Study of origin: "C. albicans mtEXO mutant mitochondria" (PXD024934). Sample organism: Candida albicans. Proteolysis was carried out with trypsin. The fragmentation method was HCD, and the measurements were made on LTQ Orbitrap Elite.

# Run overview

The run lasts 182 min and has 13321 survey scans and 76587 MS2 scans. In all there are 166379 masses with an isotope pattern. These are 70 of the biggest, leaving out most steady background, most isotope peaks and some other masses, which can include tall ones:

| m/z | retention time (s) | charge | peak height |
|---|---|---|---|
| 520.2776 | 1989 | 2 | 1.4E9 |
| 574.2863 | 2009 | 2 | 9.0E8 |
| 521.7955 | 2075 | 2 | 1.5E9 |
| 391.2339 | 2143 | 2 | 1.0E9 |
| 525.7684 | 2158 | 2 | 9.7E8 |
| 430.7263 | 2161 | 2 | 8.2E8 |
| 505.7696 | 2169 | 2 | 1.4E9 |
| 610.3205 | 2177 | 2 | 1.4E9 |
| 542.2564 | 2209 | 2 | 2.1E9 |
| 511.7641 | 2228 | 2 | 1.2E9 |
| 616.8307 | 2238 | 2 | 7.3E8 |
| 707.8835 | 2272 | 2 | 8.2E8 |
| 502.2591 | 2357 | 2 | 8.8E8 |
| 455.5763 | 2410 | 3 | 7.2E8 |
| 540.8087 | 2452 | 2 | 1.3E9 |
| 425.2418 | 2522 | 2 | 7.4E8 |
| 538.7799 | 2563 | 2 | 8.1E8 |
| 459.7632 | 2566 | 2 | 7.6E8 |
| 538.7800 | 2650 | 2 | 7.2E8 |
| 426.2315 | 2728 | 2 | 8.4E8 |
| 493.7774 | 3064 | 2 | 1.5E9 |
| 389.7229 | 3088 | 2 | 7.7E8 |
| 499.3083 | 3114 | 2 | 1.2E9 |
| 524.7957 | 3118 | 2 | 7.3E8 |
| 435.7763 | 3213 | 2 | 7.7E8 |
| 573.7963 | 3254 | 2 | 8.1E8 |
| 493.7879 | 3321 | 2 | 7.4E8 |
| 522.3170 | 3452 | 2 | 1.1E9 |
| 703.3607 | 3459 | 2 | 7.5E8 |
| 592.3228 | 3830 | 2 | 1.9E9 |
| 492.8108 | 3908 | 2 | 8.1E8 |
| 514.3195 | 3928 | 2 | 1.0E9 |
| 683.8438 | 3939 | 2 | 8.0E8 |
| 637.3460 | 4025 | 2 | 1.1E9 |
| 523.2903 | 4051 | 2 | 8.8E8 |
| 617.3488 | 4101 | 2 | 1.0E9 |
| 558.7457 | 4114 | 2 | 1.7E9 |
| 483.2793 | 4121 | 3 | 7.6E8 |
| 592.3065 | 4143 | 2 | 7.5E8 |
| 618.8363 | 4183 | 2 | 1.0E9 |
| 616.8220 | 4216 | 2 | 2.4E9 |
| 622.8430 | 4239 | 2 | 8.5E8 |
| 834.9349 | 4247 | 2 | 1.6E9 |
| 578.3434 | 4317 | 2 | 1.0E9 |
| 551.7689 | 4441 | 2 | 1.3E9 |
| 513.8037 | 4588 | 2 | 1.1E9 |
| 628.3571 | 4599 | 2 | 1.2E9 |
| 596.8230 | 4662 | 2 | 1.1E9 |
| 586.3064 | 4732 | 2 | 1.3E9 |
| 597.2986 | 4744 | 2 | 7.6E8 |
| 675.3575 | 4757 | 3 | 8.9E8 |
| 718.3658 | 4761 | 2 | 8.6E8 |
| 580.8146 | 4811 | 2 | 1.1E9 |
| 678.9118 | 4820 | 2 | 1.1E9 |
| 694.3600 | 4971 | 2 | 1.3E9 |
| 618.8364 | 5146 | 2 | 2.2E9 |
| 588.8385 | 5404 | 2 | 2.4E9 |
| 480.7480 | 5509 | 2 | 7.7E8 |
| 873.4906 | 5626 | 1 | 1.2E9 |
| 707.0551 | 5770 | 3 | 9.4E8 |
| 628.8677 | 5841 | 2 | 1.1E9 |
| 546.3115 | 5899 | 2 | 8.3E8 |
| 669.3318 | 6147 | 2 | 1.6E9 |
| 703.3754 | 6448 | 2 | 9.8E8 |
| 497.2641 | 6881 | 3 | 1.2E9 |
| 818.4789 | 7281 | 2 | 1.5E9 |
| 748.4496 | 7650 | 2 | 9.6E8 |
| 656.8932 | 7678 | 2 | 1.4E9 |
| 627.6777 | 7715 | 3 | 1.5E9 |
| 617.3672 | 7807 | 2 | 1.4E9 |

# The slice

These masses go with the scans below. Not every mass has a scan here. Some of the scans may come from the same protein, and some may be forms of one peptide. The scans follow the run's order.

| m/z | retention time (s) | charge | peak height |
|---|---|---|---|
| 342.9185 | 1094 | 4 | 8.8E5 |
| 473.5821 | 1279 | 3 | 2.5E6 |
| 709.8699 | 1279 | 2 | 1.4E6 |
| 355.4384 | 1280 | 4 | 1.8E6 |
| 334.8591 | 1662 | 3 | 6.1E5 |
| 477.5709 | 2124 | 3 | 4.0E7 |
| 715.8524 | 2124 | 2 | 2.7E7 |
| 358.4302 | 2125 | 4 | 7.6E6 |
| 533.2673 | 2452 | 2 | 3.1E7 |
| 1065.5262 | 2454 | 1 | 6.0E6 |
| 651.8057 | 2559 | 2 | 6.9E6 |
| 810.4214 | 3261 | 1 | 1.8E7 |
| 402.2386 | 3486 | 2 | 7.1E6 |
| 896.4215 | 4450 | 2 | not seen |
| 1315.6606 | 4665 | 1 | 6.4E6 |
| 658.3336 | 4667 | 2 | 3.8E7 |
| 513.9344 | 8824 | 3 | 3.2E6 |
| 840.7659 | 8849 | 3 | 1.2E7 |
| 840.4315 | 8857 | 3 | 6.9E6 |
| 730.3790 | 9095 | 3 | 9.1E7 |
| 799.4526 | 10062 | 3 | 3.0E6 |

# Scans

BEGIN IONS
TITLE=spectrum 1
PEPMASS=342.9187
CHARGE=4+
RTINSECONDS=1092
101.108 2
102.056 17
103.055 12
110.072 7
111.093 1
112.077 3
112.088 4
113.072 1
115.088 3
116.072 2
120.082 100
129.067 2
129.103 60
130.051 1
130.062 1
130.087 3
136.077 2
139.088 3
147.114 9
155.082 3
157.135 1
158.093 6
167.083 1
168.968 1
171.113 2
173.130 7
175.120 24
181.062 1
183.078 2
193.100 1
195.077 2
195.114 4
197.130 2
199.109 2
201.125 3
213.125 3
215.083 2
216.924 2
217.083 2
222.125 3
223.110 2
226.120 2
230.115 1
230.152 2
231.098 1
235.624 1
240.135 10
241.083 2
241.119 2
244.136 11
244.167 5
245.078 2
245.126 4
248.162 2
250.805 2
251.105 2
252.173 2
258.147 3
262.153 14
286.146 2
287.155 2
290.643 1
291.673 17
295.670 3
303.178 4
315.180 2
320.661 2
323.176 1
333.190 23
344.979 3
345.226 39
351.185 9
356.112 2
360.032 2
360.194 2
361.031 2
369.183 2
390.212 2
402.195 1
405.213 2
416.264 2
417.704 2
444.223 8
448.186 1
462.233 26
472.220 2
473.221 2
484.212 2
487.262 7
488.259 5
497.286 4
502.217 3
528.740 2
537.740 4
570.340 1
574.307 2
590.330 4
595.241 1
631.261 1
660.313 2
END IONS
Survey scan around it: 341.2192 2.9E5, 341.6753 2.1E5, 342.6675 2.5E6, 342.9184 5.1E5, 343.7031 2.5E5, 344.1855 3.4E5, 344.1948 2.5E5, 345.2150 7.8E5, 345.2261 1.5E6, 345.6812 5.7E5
Peptide: FKEEDEKEASR selected as M+1
ID confidence: almost certain
Protein: Heat shock protein SSA2 (SSA2, P46587)
Annotation:
F immonium: 120.082
y4: 462.233
y1: 175.120
y3: 333.190
E immonium: 102.056
y2: 262.153
int KE-H2O: 240.135
y6-H2O++: 351.185
y4-H2O: 444.223
y1-NH3: 158.093
y2-NH3: 245.126
y9-H2O++: 537.740
R-NH3 immonium: 112.088
y5: 590.330
int KE: 258.147
y5++: 295.670
int KEED: 502.217
int ED-CO: 217.083
b3: 405.213
int ED: 245.078
int KE-CO: 230.152
y8-H2O++: 473.221
y6++: 360.194
y7++: 417.704
y5-NH3++: 287.155
K immonium: 101.108
y3-H2O: 315.180
y4-NH3++: 223.110

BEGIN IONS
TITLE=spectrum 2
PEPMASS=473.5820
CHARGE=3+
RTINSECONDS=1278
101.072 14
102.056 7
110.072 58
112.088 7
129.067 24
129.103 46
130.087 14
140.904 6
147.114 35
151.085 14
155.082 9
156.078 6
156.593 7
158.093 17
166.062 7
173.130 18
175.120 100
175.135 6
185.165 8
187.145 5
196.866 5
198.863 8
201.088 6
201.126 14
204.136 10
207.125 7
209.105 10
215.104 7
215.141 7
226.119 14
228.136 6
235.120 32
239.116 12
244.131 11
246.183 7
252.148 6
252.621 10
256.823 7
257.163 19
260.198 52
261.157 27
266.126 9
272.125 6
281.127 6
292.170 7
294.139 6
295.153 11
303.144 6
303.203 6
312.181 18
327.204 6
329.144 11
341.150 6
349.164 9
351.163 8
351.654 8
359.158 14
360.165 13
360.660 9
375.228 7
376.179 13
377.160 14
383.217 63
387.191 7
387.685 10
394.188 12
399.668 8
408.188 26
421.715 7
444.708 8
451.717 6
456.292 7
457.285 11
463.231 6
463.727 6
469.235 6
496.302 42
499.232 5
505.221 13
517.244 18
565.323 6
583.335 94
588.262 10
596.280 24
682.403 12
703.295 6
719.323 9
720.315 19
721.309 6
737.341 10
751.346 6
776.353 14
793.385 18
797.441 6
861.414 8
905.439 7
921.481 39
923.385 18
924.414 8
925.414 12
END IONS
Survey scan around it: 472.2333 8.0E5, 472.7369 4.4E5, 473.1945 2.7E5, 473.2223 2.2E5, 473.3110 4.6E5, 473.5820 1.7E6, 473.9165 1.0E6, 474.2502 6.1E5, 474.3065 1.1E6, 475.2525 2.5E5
Peptide: QQHQTNVSIAHR
ID confidence: almost certain
Protein: Iron-sulfur clusters transporter ATM1, mitochondrial (ATM1, Q59R09)
Annotation:
y1: 175.120
y5: 583.335
y3: 383.217
H immonium: 110.072
y4: 496.302
b6-NH3: 720.315
int SI-CO: 173.130
y2: 312.181
y1-NH3: 158.093
int SI: 201.126
a1: 101.072
b3-NH3: 377.160
b4-NH3: 505.221
b3-H2O: 376.179
b6-H2O++: 360.165
b3: 394.188
y6: 682.403
b2-H2O: 239.116
y2-NH3: 295.153
b6: 737.341
int AH: 209.105
b4-H2O++: 252.621
int QH: 266.126
b6-NH3++: 360.660
b6-H2O: 719.323
y5++: 292.170
y2++: 156.593
R-NH3 immonium: 112.088
y5-H2O: 565.323
b5-H2O++: 303.144

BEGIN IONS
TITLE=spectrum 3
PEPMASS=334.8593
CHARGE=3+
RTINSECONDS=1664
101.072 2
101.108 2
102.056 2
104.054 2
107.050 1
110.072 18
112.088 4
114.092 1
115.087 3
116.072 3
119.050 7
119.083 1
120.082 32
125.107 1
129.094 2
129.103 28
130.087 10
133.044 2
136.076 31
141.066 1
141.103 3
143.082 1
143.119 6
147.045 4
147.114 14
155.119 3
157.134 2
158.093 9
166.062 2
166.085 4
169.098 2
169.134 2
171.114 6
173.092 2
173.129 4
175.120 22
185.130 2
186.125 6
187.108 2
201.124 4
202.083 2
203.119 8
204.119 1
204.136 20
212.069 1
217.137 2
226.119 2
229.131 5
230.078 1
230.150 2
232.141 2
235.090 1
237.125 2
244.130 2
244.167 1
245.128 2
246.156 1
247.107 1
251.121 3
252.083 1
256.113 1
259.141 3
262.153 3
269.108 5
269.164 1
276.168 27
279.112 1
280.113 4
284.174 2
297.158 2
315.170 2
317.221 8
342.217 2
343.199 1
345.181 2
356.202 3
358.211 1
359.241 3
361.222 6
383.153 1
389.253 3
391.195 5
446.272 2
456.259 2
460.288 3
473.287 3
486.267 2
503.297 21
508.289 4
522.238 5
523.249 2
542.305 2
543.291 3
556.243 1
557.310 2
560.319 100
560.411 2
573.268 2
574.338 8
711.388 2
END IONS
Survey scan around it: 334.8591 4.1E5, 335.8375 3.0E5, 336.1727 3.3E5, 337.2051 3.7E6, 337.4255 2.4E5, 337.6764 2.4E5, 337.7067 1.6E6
Peptide: TKDNNLLGK
ID confidence: more likely than not
Protein: Heat shock protein SSA2 (SSA2, P46587) (or a close relative), if the peptide is right
Annotation:
y1-H2O: 129.103
y2: 204.136
y1: 147.114
y1-NH3: 130.087
y3: 317.221
y2-H2O: 186.125
b5: 573.268
y2-NH3: 187.108
b2: 230.150
b3++: 173.092
K immonium: 101.108
b3: 345.181
b5-NH3: 556.243

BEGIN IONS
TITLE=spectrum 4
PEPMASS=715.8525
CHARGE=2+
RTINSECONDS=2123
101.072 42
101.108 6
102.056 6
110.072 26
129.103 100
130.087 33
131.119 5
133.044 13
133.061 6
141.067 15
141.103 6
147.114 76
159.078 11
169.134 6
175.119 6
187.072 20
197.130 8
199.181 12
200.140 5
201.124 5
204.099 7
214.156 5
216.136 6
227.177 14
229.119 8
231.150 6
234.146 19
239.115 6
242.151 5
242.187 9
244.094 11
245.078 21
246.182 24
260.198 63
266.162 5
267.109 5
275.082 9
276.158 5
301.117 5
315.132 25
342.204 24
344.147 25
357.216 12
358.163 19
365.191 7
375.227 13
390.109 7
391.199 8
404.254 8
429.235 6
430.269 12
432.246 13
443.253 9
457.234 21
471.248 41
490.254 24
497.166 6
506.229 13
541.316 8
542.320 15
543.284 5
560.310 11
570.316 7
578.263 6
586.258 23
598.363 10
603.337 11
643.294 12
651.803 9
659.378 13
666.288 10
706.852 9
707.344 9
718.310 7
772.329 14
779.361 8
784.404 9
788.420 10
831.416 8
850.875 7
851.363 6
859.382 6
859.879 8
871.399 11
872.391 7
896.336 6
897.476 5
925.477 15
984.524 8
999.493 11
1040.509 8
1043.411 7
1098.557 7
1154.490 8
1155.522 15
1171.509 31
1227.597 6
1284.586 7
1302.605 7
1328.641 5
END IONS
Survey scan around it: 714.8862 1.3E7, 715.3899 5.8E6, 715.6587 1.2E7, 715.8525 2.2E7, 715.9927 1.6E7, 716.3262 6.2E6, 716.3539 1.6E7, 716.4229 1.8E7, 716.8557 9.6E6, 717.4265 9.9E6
Peptide: KFDDHEVQGDIK
ID confidence: almost certain
Protein: Heat shock protein SSA2 (SSA2, P46587)
Annotation:
y1-H2O: 129.103
y1: 147.114
y2: 260.198
Q immonium: 101.072
y1-NH3: 130.087
b10: 1171.509
H immonium: 110.072
b10++: 586.258
y8: 925.477
y10: 1155.522
b6: 772.329
y4: 432.246
y3: 375.227
b4: 506.229
y6: 659.378
b5: 643.294
y3-H2O: 357.216
b7: 871.399
y5: 560.310
y7: 788.420
parent-NH3++: 707.344
y2-H2O: 242.187
parent-H2O++: 706.852
y11++: 651.803
y9: 1040.509
b10-NH3: 1154.490
b3: 391.199
y11: 1302.605
b11: 1284.586
a1: 101.108
int DDHE: 497.166
y10++: 578.263
E immonium: 102.056
y5-NH3: 543.284
int QGD: 301.117
Probably mixed in: ADQLC[Carbamidomethyl]NDTENSLNEHKEK/3 at m/z 715.66, with b2 187.072, y2 276.158, b3 315.132, y3 404.254, y4 541.316, y6 784.404, y9 1098.557, y10 1227.597

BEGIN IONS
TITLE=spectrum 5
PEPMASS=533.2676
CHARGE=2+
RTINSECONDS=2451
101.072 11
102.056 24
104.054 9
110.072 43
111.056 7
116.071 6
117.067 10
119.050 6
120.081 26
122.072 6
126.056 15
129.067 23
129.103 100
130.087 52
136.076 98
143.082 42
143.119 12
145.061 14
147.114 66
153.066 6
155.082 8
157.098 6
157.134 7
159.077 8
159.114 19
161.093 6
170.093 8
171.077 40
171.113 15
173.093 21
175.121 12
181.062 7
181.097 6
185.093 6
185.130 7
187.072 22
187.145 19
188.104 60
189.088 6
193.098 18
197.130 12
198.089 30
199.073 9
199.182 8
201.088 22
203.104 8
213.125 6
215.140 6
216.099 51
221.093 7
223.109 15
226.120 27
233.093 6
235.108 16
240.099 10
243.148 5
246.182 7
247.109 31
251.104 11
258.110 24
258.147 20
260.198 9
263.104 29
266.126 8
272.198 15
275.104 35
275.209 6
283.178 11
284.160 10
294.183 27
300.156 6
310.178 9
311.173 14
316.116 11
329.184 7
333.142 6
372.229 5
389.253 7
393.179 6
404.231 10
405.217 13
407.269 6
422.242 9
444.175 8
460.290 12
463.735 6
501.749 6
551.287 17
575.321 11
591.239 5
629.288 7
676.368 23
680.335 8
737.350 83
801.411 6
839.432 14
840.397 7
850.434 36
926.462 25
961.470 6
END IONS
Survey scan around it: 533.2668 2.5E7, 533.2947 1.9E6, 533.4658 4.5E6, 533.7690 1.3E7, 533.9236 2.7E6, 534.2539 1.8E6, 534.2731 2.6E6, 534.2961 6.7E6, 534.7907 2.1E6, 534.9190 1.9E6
Peptide: NTLGEEQFK
ID confidence: almost certain
Protein: Heat shock protein SSA2 (SSA2, P46587)
Annotation:
y1-H2O: 129.103
y6: 737.350
y1: 147.114
a2: 188.104
y1-NH3: 130.087
b2: 216.099
y7: 850.434
b2-H2O: 198.089
y2: 294.183
F immonium: 120.081
E immonium: 102.056
y4: 551.287
b3-H2O: 311.173
y3-NH3: 405.217
Q immonium: 101.072
int GEE: 316.116
y3-H2O: 404.231
b2-NH3: 199.073
y3: 422.242
int GEEQ: 444.175
y5: 680.335
b3: 329.184
int LGE: 300.156

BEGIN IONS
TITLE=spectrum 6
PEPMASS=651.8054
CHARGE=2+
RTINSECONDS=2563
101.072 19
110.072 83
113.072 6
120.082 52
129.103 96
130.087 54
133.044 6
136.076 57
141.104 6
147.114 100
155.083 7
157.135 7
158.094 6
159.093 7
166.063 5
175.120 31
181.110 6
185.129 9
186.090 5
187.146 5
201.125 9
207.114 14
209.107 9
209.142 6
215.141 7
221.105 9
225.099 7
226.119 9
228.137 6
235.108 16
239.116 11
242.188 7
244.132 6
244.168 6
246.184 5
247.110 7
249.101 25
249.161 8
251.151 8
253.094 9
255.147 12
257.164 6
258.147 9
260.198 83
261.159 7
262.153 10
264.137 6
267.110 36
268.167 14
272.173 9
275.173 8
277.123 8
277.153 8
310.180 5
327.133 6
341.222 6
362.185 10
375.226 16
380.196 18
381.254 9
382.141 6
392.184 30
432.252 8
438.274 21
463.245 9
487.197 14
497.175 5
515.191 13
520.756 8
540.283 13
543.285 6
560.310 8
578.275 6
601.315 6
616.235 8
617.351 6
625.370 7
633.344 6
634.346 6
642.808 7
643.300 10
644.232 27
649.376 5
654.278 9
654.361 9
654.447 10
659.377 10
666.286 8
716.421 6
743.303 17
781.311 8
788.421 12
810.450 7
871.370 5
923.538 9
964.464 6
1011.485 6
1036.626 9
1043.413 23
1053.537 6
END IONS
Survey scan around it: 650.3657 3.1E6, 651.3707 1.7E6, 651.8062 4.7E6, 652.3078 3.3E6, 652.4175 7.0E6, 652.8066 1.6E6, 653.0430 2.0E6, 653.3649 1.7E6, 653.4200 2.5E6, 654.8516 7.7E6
Compared with scan 4, the neutral mass is about 128.09 Da lighter. Recurring here: scan 4's y1, y2, y3, y4, y5, y6, y7 and y10++. Moved by the same mass: that scan's b5 to 515.191 (b4 here), b6 to 644.232 (b5 here), b7 to 743.303 (b6 here), b10 to 1043.413 (b9 here).
Peptide: FDDHEVQGDIK
ID confidence: almost certain
Protein: Heat shock protein SSA2 (SSA2, P46587)
Annotation:
y1: 147.114
y1-H2O: 129.103
y2: 260.198
H immonium: 110.072
y1-NH3: 130.087
F immonium: 120.082
b5: 644.232
b9: 1043.413
Q immonium: 101.072
b6: 743.303
a2: 235.108
y3: 375.226
a4: 487.197
b4: 515.191
y7: 788.421
y6: 659.377
parent-NH3++: 643.300
int DH: 253.094
y8++: 463.245
y9++: 520.756
y5: 560.310
y4: 432.252
int DH-CO: 225.099
y2-H2O: 242.188
parent-H2O++: 642.808
y10++: 578.275
int VQ: 228.137
y5-NH3: 543.285
int QG-CO: 158.094
int DHE: 382.141
int QG: 186.090
b7: 871.370
b4-H2O: 497.175
Probably mixed in: EHLLAIDHVQK/2 at m/z 651.87, with b2 267.110, y2 275.173, b3 380.196, y7 810.450, y8 923.538, y9 1036.626

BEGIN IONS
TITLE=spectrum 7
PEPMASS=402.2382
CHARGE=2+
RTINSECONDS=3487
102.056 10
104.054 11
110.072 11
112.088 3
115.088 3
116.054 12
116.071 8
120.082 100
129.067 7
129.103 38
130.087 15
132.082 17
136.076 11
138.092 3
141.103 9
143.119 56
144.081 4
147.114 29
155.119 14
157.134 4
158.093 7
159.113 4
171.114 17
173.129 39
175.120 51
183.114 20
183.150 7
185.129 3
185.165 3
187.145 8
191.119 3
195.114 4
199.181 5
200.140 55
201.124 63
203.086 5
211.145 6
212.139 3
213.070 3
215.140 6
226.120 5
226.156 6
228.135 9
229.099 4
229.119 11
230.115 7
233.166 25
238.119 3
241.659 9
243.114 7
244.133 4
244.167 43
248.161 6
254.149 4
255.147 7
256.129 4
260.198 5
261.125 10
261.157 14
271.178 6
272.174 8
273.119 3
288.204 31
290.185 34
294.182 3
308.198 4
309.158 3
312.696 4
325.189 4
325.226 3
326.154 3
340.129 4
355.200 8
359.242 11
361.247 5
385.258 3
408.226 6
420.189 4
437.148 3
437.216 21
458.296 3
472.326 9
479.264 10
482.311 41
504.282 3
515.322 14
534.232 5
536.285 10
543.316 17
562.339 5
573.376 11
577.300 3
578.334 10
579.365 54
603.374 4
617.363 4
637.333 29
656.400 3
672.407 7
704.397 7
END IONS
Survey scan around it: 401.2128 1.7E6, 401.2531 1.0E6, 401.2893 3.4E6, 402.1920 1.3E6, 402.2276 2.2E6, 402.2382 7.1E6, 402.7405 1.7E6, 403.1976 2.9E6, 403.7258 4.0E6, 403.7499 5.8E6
Peptide: VSLESLR
ID confidence: more likely than not
Other possibilities: FIGLEPK, less likely
More than one sequence is compatible with the scan.
Protein: Iron-sulfur clusters transporter ATM1, mitochondrial (ATM1, Q59R09), if the peptide is right
Annotation for the leading candidate:
y1: 175.120
y2: 288.204
E immonium: 102.056
y1-NH3: 158.093
y6: 704.397
y2-NH3: 271.178
y5: 617.363
y4-NH3++: 244.133
a2: 159.113
R-NH3 immonium: 112.088
y4: 504.282

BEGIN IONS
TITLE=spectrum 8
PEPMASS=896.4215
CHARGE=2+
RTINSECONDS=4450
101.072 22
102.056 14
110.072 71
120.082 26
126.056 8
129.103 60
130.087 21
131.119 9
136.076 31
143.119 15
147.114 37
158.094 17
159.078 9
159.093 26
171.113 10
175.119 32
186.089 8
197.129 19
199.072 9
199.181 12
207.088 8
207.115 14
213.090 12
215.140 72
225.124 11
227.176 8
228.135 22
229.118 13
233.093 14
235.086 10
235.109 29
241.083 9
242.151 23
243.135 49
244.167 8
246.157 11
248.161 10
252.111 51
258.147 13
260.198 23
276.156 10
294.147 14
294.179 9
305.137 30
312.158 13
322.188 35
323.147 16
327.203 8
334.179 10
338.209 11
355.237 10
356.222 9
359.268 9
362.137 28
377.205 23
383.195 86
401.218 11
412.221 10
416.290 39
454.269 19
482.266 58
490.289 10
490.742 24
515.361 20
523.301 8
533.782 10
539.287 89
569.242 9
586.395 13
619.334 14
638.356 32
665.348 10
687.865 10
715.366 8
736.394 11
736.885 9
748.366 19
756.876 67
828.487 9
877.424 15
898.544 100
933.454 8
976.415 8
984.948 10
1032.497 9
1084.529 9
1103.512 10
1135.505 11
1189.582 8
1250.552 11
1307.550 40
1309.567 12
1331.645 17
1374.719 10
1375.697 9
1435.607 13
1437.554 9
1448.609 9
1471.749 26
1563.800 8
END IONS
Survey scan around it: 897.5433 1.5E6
Peptide: ELLQGDEEEEELTEK selected as M+1
ID confidence: almost certain
Protein: Iron-sulfur clusters transporter ATM1, mitochondrial (ATM1, Q59R09)
Annotation:
a2: 215.140
y1-H2O: 129.103
b2: 243.135
y11: 1307.550
y1: 147.114
y3: 377.205
Q immonium: 101.072
y1-NH3: 130.087
y6: 748.366
y7: 877.424
y5: 619.334
a1: 102.056
y12: 1435.607
y2-H2O: 258.147
b2-H2O: 225.124
y9: 1135.505
b3-H2O: 338.209
y10: 1250.552
y2: 276.156
y4: 490.289
b3: 356.222

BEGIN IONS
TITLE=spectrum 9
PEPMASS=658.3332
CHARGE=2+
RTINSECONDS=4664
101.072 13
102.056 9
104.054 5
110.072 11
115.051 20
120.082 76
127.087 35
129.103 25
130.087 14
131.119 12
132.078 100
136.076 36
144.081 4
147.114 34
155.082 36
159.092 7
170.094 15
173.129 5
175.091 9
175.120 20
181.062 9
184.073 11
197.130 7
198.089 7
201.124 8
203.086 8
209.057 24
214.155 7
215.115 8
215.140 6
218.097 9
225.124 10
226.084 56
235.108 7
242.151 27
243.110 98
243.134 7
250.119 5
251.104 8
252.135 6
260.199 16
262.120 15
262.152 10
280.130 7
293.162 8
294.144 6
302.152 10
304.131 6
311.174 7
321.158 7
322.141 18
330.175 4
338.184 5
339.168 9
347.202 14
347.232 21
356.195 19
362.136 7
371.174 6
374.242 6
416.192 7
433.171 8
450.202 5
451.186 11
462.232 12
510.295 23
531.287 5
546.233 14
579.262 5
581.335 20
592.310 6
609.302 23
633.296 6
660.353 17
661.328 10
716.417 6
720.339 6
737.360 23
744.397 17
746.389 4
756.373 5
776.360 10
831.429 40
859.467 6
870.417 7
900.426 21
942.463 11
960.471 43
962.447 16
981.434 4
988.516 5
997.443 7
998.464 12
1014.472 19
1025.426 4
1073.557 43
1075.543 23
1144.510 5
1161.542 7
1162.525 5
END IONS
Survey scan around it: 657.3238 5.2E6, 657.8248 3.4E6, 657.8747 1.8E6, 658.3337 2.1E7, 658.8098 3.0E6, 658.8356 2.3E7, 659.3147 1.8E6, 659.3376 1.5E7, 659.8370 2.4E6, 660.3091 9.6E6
Peptide: NQLESYAYSLK
ID confidence: almost certain
Protein: Heat shock protein SSA2 (SSA2, P46587) (or a close relative)
Annotation:
b2: 243.110
b2-NH3: 226.084
y8: 960.471
y9: 1073.557
y7: 831.429
Y immonium: 136.076
y1: 147.114
y1-H2O: 129.103
y4: 510.295
y3: 347.232
y5: 581.335
b3: 356.195
int SYA: 322.141
y6: 744.397
y2: 260.199
y1-NH3: 130.087
Q immonium: 101.072
y8-H2O: 942.463
int ESYA: 451.186
b3-NH3: 339.168
E immonium: 102.056
a2: 215.115
int SYA-H2O: 304.131
y10-H2O++: 592.310
b3-H2O: 338.184

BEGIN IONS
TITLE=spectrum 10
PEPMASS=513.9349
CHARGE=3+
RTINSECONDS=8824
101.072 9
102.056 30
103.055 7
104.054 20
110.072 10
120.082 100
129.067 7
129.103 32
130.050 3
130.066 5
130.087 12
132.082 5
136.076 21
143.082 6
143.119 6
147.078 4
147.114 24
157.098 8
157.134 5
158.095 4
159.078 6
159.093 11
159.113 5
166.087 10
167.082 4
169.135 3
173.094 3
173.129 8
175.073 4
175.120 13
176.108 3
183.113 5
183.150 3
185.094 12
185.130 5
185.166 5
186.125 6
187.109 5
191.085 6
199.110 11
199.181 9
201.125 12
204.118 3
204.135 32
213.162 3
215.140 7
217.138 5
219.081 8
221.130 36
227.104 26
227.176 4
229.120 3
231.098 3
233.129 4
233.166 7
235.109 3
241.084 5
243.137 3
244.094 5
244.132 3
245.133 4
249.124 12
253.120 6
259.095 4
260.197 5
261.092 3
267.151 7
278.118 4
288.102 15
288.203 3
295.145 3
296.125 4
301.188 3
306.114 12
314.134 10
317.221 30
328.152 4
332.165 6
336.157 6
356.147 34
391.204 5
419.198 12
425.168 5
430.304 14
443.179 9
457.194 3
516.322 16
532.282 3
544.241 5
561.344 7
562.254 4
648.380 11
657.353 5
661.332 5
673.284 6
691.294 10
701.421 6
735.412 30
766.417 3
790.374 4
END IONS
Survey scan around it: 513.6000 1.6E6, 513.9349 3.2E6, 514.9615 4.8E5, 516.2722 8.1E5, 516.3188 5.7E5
Peptide: TFSPEEISSMILGK selected as M+1
ID confidence: almost certain
Protein: Heat shock protein SSA2 (SSA2, P46587)
Annotation:
F immonium: 120.082
a2: 221.130
int PEE: 356.147
y1-H2O: 129.103
y2: 204.135
y7: 735.412
y3: 317.221
E immonium: 102.056
y1: 147.114
M immonium: 104.054
int SSM-H2O: 288.102
y4: 430.304
y1-NH3: 130.087
b2: 249.124
int ISSM: 419.198
int SSM: 306.114
y6: 648.380
int SPE: 314.134
b6: 691.294
int SPEE: 443.179
y5: 561.344
y2-H2O: 186.125
b3: 336.157
b6-H2O: 673.284
int FSP: 332.165
y2-NH3: 187.109
b5-H2O: 544.241
y3++: 159.113
int SPE-H2O: 296.125
b5: 562.254

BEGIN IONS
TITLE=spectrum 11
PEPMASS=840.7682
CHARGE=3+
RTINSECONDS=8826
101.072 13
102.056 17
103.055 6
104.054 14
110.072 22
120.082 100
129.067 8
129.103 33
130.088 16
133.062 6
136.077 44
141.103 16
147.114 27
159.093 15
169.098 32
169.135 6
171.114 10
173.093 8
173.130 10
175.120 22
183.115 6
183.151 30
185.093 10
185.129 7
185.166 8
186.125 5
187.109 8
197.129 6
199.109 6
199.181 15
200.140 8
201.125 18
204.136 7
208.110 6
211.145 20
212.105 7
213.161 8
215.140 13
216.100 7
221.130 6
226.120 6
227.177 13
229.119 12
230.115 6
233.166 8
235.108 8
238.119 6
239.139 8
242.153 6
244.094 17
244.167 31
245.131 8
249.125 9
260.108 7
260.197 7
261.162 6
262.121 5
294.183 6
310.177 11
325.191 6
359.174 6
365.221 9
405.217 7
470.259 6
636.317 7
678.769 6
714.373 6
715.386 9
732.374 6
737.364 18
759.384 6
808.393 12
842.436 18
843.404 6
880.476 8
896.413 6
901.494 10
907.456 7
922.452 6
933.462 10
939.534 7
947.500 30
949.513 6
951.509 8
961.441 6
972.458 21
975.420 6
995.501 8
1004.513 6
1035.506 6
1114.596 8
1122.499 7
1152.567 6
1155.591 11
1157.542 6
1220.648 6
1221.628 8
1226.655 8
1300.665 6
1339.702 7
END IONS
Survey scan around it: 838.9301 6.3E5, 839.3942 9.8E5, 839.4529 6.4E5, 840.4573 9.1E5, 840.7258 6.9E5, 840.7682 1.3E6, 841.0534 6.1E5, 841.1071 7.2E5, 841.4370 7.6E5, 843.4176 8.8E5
Peptide: APITFFDEATSALDTHTEQALLK selected as M+1
ID confidence: more likely than not
Protein: Iron-sulfur clusters transporter ATM1, mitochondrial (ATM1, Q59R09), if the peptide is right
Annotation:
F immonium: 120.082
y1-H2O: 129.103
b2: 169.098
y1: 147.114
H immonium: 110.072
E immonium: 102.056
a2: 141.103
y1-NH3: 130.088
Q immonium: 101.072
y10: 1155.591
b4-H2O: 365.221
y18++: 995.501
y2: 260.197
y8: 939.534
y12: 1339.702
y8++: 470.259

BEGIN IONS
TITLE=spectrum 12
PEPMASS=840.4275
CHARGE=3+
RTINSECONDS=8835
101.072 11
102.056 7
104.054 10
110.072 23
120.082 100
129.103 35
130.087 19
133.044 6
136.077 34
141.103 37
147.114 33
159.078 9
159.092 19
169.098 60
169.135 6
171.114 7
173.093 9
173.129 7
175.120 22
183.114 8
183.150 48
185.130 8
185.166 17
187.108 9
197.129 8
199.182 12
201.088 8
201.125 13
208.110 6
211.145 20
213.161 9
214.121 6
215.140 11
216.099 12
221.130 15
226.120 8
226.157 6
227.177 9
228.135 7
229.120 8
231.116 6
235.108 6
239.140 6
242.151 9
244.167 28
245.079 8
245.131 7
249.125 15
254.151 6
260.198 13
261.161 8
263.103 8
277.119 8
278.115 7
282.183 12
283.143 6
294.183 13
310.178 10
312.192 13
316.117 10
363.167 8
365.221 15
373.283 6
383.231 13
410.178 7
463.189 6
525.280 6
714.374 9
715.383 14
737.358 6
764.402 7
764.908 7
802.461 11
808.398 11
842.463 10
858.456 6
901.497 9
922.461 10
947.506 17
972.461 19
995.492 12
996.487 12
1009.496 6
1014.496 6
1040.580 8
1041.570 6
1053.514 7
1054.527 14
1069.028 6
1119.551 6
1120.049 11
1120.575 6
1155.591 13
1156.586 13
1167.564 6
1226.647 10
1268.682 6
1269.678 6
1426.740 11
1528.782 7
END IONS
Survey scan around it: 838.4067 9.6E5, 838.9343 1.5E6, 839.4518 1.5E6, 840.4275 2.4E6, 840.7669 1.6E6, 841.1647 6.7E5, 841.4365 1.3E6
Peptide: APITFFDEATSALDTHTEQALLK
ID confidence: almost certain
Protein: Iron-sulfur clusters transporter ATM1, mitochondrial (ATM1, Q59R09)
Annotation:
F immonium: 120.082
b2: 169.098
a2: 141.103
y1-H2O: 129.103
y1: 147.114
H immonium: 110.072
y1-NH3: 130.087
b4-H2O: 365.221
y2: 260.198
y10 iso1: 1156.586
int PIT-H2O: 294.183
int PIT: 312.192
b4: 383.231
y10: 1155.591
b3: 282.183
y18++: 995.492
y13: 1426.740
Q immonium: 101.072
y20++ iso1: 1120.049
y7: 802.461
int DEA: 316.117
y9: 1040.580
E immonium: 102.056
y14++ iso1: 764.908
y14++: 764.402
y11 iso1: 1269.678
y3: 373.283
y21-NH3++: 1167.564
y11: 1268.682
y20++: 1119.551
y19++: 1069.028

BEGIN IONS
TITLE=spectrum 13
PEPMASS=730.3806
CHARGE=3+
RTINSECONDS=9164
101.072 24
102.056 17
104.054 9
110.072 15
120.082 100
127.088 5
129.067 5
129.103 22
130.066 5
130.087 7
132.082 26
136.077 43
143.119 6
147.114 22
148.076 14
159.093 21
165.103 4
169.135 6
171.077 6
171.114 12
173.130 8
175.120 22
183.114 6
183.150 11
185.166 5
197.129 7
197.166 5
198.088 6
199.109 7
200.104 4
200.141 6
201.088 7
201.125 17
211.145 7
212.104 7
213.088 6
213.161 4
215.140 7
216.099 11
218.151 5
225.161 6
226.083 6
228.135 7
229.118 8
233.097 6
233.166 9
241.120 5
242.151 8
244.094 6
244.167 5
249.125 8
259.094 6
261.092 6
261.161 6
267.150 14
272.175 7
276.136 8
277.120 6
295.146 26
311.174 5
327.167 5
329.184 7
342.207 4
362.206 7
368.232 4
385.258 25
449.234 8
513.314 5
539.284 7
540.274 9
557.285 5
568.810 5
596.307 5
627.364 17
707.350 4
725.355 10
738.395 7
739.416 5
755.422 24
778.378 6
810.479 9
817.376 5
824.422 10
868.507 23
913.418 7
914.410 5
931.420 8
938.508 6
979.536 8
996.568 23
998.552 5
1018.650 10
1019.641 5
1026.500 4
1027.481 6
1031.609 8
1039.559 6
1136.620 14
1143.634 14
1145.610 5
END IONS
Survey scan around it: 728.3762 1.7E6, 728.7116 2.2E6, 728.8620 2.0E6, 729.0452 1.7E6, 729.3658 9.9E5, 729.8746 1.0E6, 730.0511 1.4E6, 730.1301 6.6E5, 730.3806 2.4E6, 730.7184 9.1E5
Peptide: QSLLDMENLFQLQNQPIR selected as M+2
ID confidence: almost certain
Protein: Iron-sulfur clusters transporter ATM1, mitochondrial (ATM1, Q59R09)
Annotation:
F immonium: 120.082
y3: 385.258
y6: 755.422
a1: 101.072
y7: 868.507
y8: 996.568
y1: 175.120
E immonium: 102.056
y5: 627.364
y9: 1143.634
b2: 216.099
M immonium: 104.054
b5-NH3: 540.274
y8-NH3: 979.536
b8: 931.420
y6-NH3: 738.395
b8-H2O: 913.418
b3: 329.184
b5-H2O: 539.284
b9-NH3: 1027.481
b2-H2O: 198.088
b7: 817.376
y4: 513.314
b3-H2O: 311.174
b8-NH3: 914.410
int LLD: 342.207
y3-NH3: 368.232
b9-H2O: 1026.500

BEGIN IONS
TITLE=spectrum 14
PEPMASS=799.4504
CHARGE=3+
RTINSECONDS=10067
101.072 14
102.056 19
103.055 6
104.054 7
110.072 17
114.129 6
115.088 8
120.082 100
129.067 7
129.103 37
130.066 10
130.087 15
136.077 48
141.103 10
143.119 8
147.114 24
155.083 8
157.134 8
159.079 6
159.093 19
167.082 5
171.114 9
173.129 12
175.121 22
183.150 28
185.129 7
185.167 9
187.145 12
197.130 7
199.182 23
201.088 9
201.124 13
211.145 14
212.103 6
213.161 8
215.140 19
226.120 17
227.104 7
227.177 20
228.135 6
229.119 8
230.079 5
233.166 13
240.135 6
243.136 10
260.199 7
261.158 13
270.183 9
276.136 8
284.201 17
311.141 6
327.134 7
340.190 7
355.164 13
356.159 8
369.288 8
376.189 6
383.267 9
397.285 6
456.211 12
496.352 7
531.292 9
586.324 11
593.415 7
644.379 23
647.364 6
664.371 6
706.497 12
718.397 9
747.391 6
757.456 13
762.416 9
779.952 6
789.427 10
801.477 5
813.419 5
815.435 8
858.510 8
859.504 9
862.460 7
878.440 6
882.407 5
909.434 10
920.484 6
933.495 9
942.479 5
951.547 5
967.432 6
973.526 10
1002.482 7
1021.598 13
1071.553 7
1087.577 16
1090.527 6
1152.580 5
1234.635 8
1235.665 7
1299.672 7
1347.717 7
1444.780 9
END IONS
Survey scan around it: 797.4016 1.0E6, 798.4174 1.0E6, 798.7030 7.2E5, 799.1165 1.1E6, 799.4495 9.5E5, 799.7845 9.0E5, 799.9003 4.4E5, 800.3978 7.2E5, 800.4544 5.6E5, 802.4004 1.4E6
Peptide: LIGIVPQETPLFNDTILENIR selected as M+1
ID confidence: almost certain
Protein: Iron-sulfur clusters transporter ATM1, mitochondrial (ATM1, Q59R09)
Annotation:
F immonium: 120.082
y5: 644.379
a2: 199.182
y1: 175.121
b2: 227.177
E immonium: 102.056
b3: 284.201
y9: 1087.577
Q immonium: 101.072
int PQE: 355.164
y6: 757.456
int PQET: 456.211
y8: 973.526
y12: 1444.780
y4: 531.292
int GIV: 270.183
int IGIV: 383.267
y10: 1234.635
a4: 369.288
y7: 858.510
y11: 1347.717
b6: 593.415
b5: 496.352
b4: 397.285
b9: 951.547

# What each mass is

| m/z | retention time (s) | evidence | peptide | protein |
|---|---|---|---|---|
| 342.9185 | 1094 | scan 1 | FKEEDEKEASR selected as M+1 | SSA2 |
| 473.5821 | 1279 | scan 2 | QQHQTNVSIAHR | ATM1 |
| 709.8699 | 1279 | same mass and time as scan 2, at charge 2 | QQHQTNVSIAHR | ATM1 |
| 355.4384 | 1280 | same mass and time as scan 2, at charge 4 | QQHQTNVSIAHR | ATM1 |
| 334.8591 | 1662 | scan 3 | TKDNNLLGK (uncertain) | SSA2 (or a close relative), if the peptide is right |
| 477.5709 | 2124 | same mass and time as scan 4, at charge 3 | KFDDHEVQGDIK | SSA2 |
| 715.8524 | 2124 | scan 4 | KFDDHEVQGDIK | SSA2 |
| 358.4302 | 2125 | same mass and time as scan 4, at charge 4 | KFDDHEVQGDIK | SSA2 |
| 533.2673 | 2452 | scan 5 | NTLGEEQFK | SSA2 |
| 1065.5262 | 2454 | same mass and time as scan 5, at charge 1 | NTLGEEQFK | SSA2 |
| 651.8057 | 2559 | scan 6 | FDDHEVQGDIK | SSA2 |
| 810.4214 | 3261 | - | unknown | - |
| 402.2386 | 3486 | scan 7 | VSLESLR (uncertain) | ATM1, if the peptide is right |
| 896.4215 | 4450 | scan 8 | ELLQGDEEEEELTEK selected as M+1 | ATM1 |
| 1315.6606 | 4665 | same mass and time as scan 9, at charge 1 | NQLESYAYSLK | SSA2 (or a close relative) |
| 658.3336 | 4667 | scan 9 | NQLESYAYSLK | SSA2 (or a close relative) |
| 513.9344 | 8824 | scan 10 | TFSPEEISSMILGK selected as M+1 | SSA2 |
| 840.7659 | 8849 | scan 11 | APITFFDEATSALDTHTEQALLK selected as M+1 (uncertain) | ATM1, if the peptide is right |
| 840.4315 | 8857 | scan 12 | APITFFDEATSALDTHTEQALLK | ATM1 |
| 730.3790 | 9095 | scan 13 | QSLLDMENLFQLQNQPIR selected as M+2 | ATM1 |
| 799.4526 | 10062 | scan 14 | LIGIVPQETPLFNDTILENIR selected as M+1 | ATM1 |

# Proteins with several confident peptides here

- Scans 1, 4, 5, 6, 9 and 10: 6 peptides of Heat shock protein SSA2 (SSA2, P46587). These scans cover residues 75-86, 111-124, 523-533 and 538-557 of its 645 residues. 1 of the peptides could also come from a close relative. Scan 3 may belong here too.
- Scans 2, 8, 12, 13 and 14: 5 peptides of Iron-sulfur clusters transporter ATM1, mitochondrial (ATM1, Q59R09). These scans cover residues 415-432, 541-561, 621-643, 651-662 and 713-727 of its 750 residues. Scans 7 and 11 may belong here too.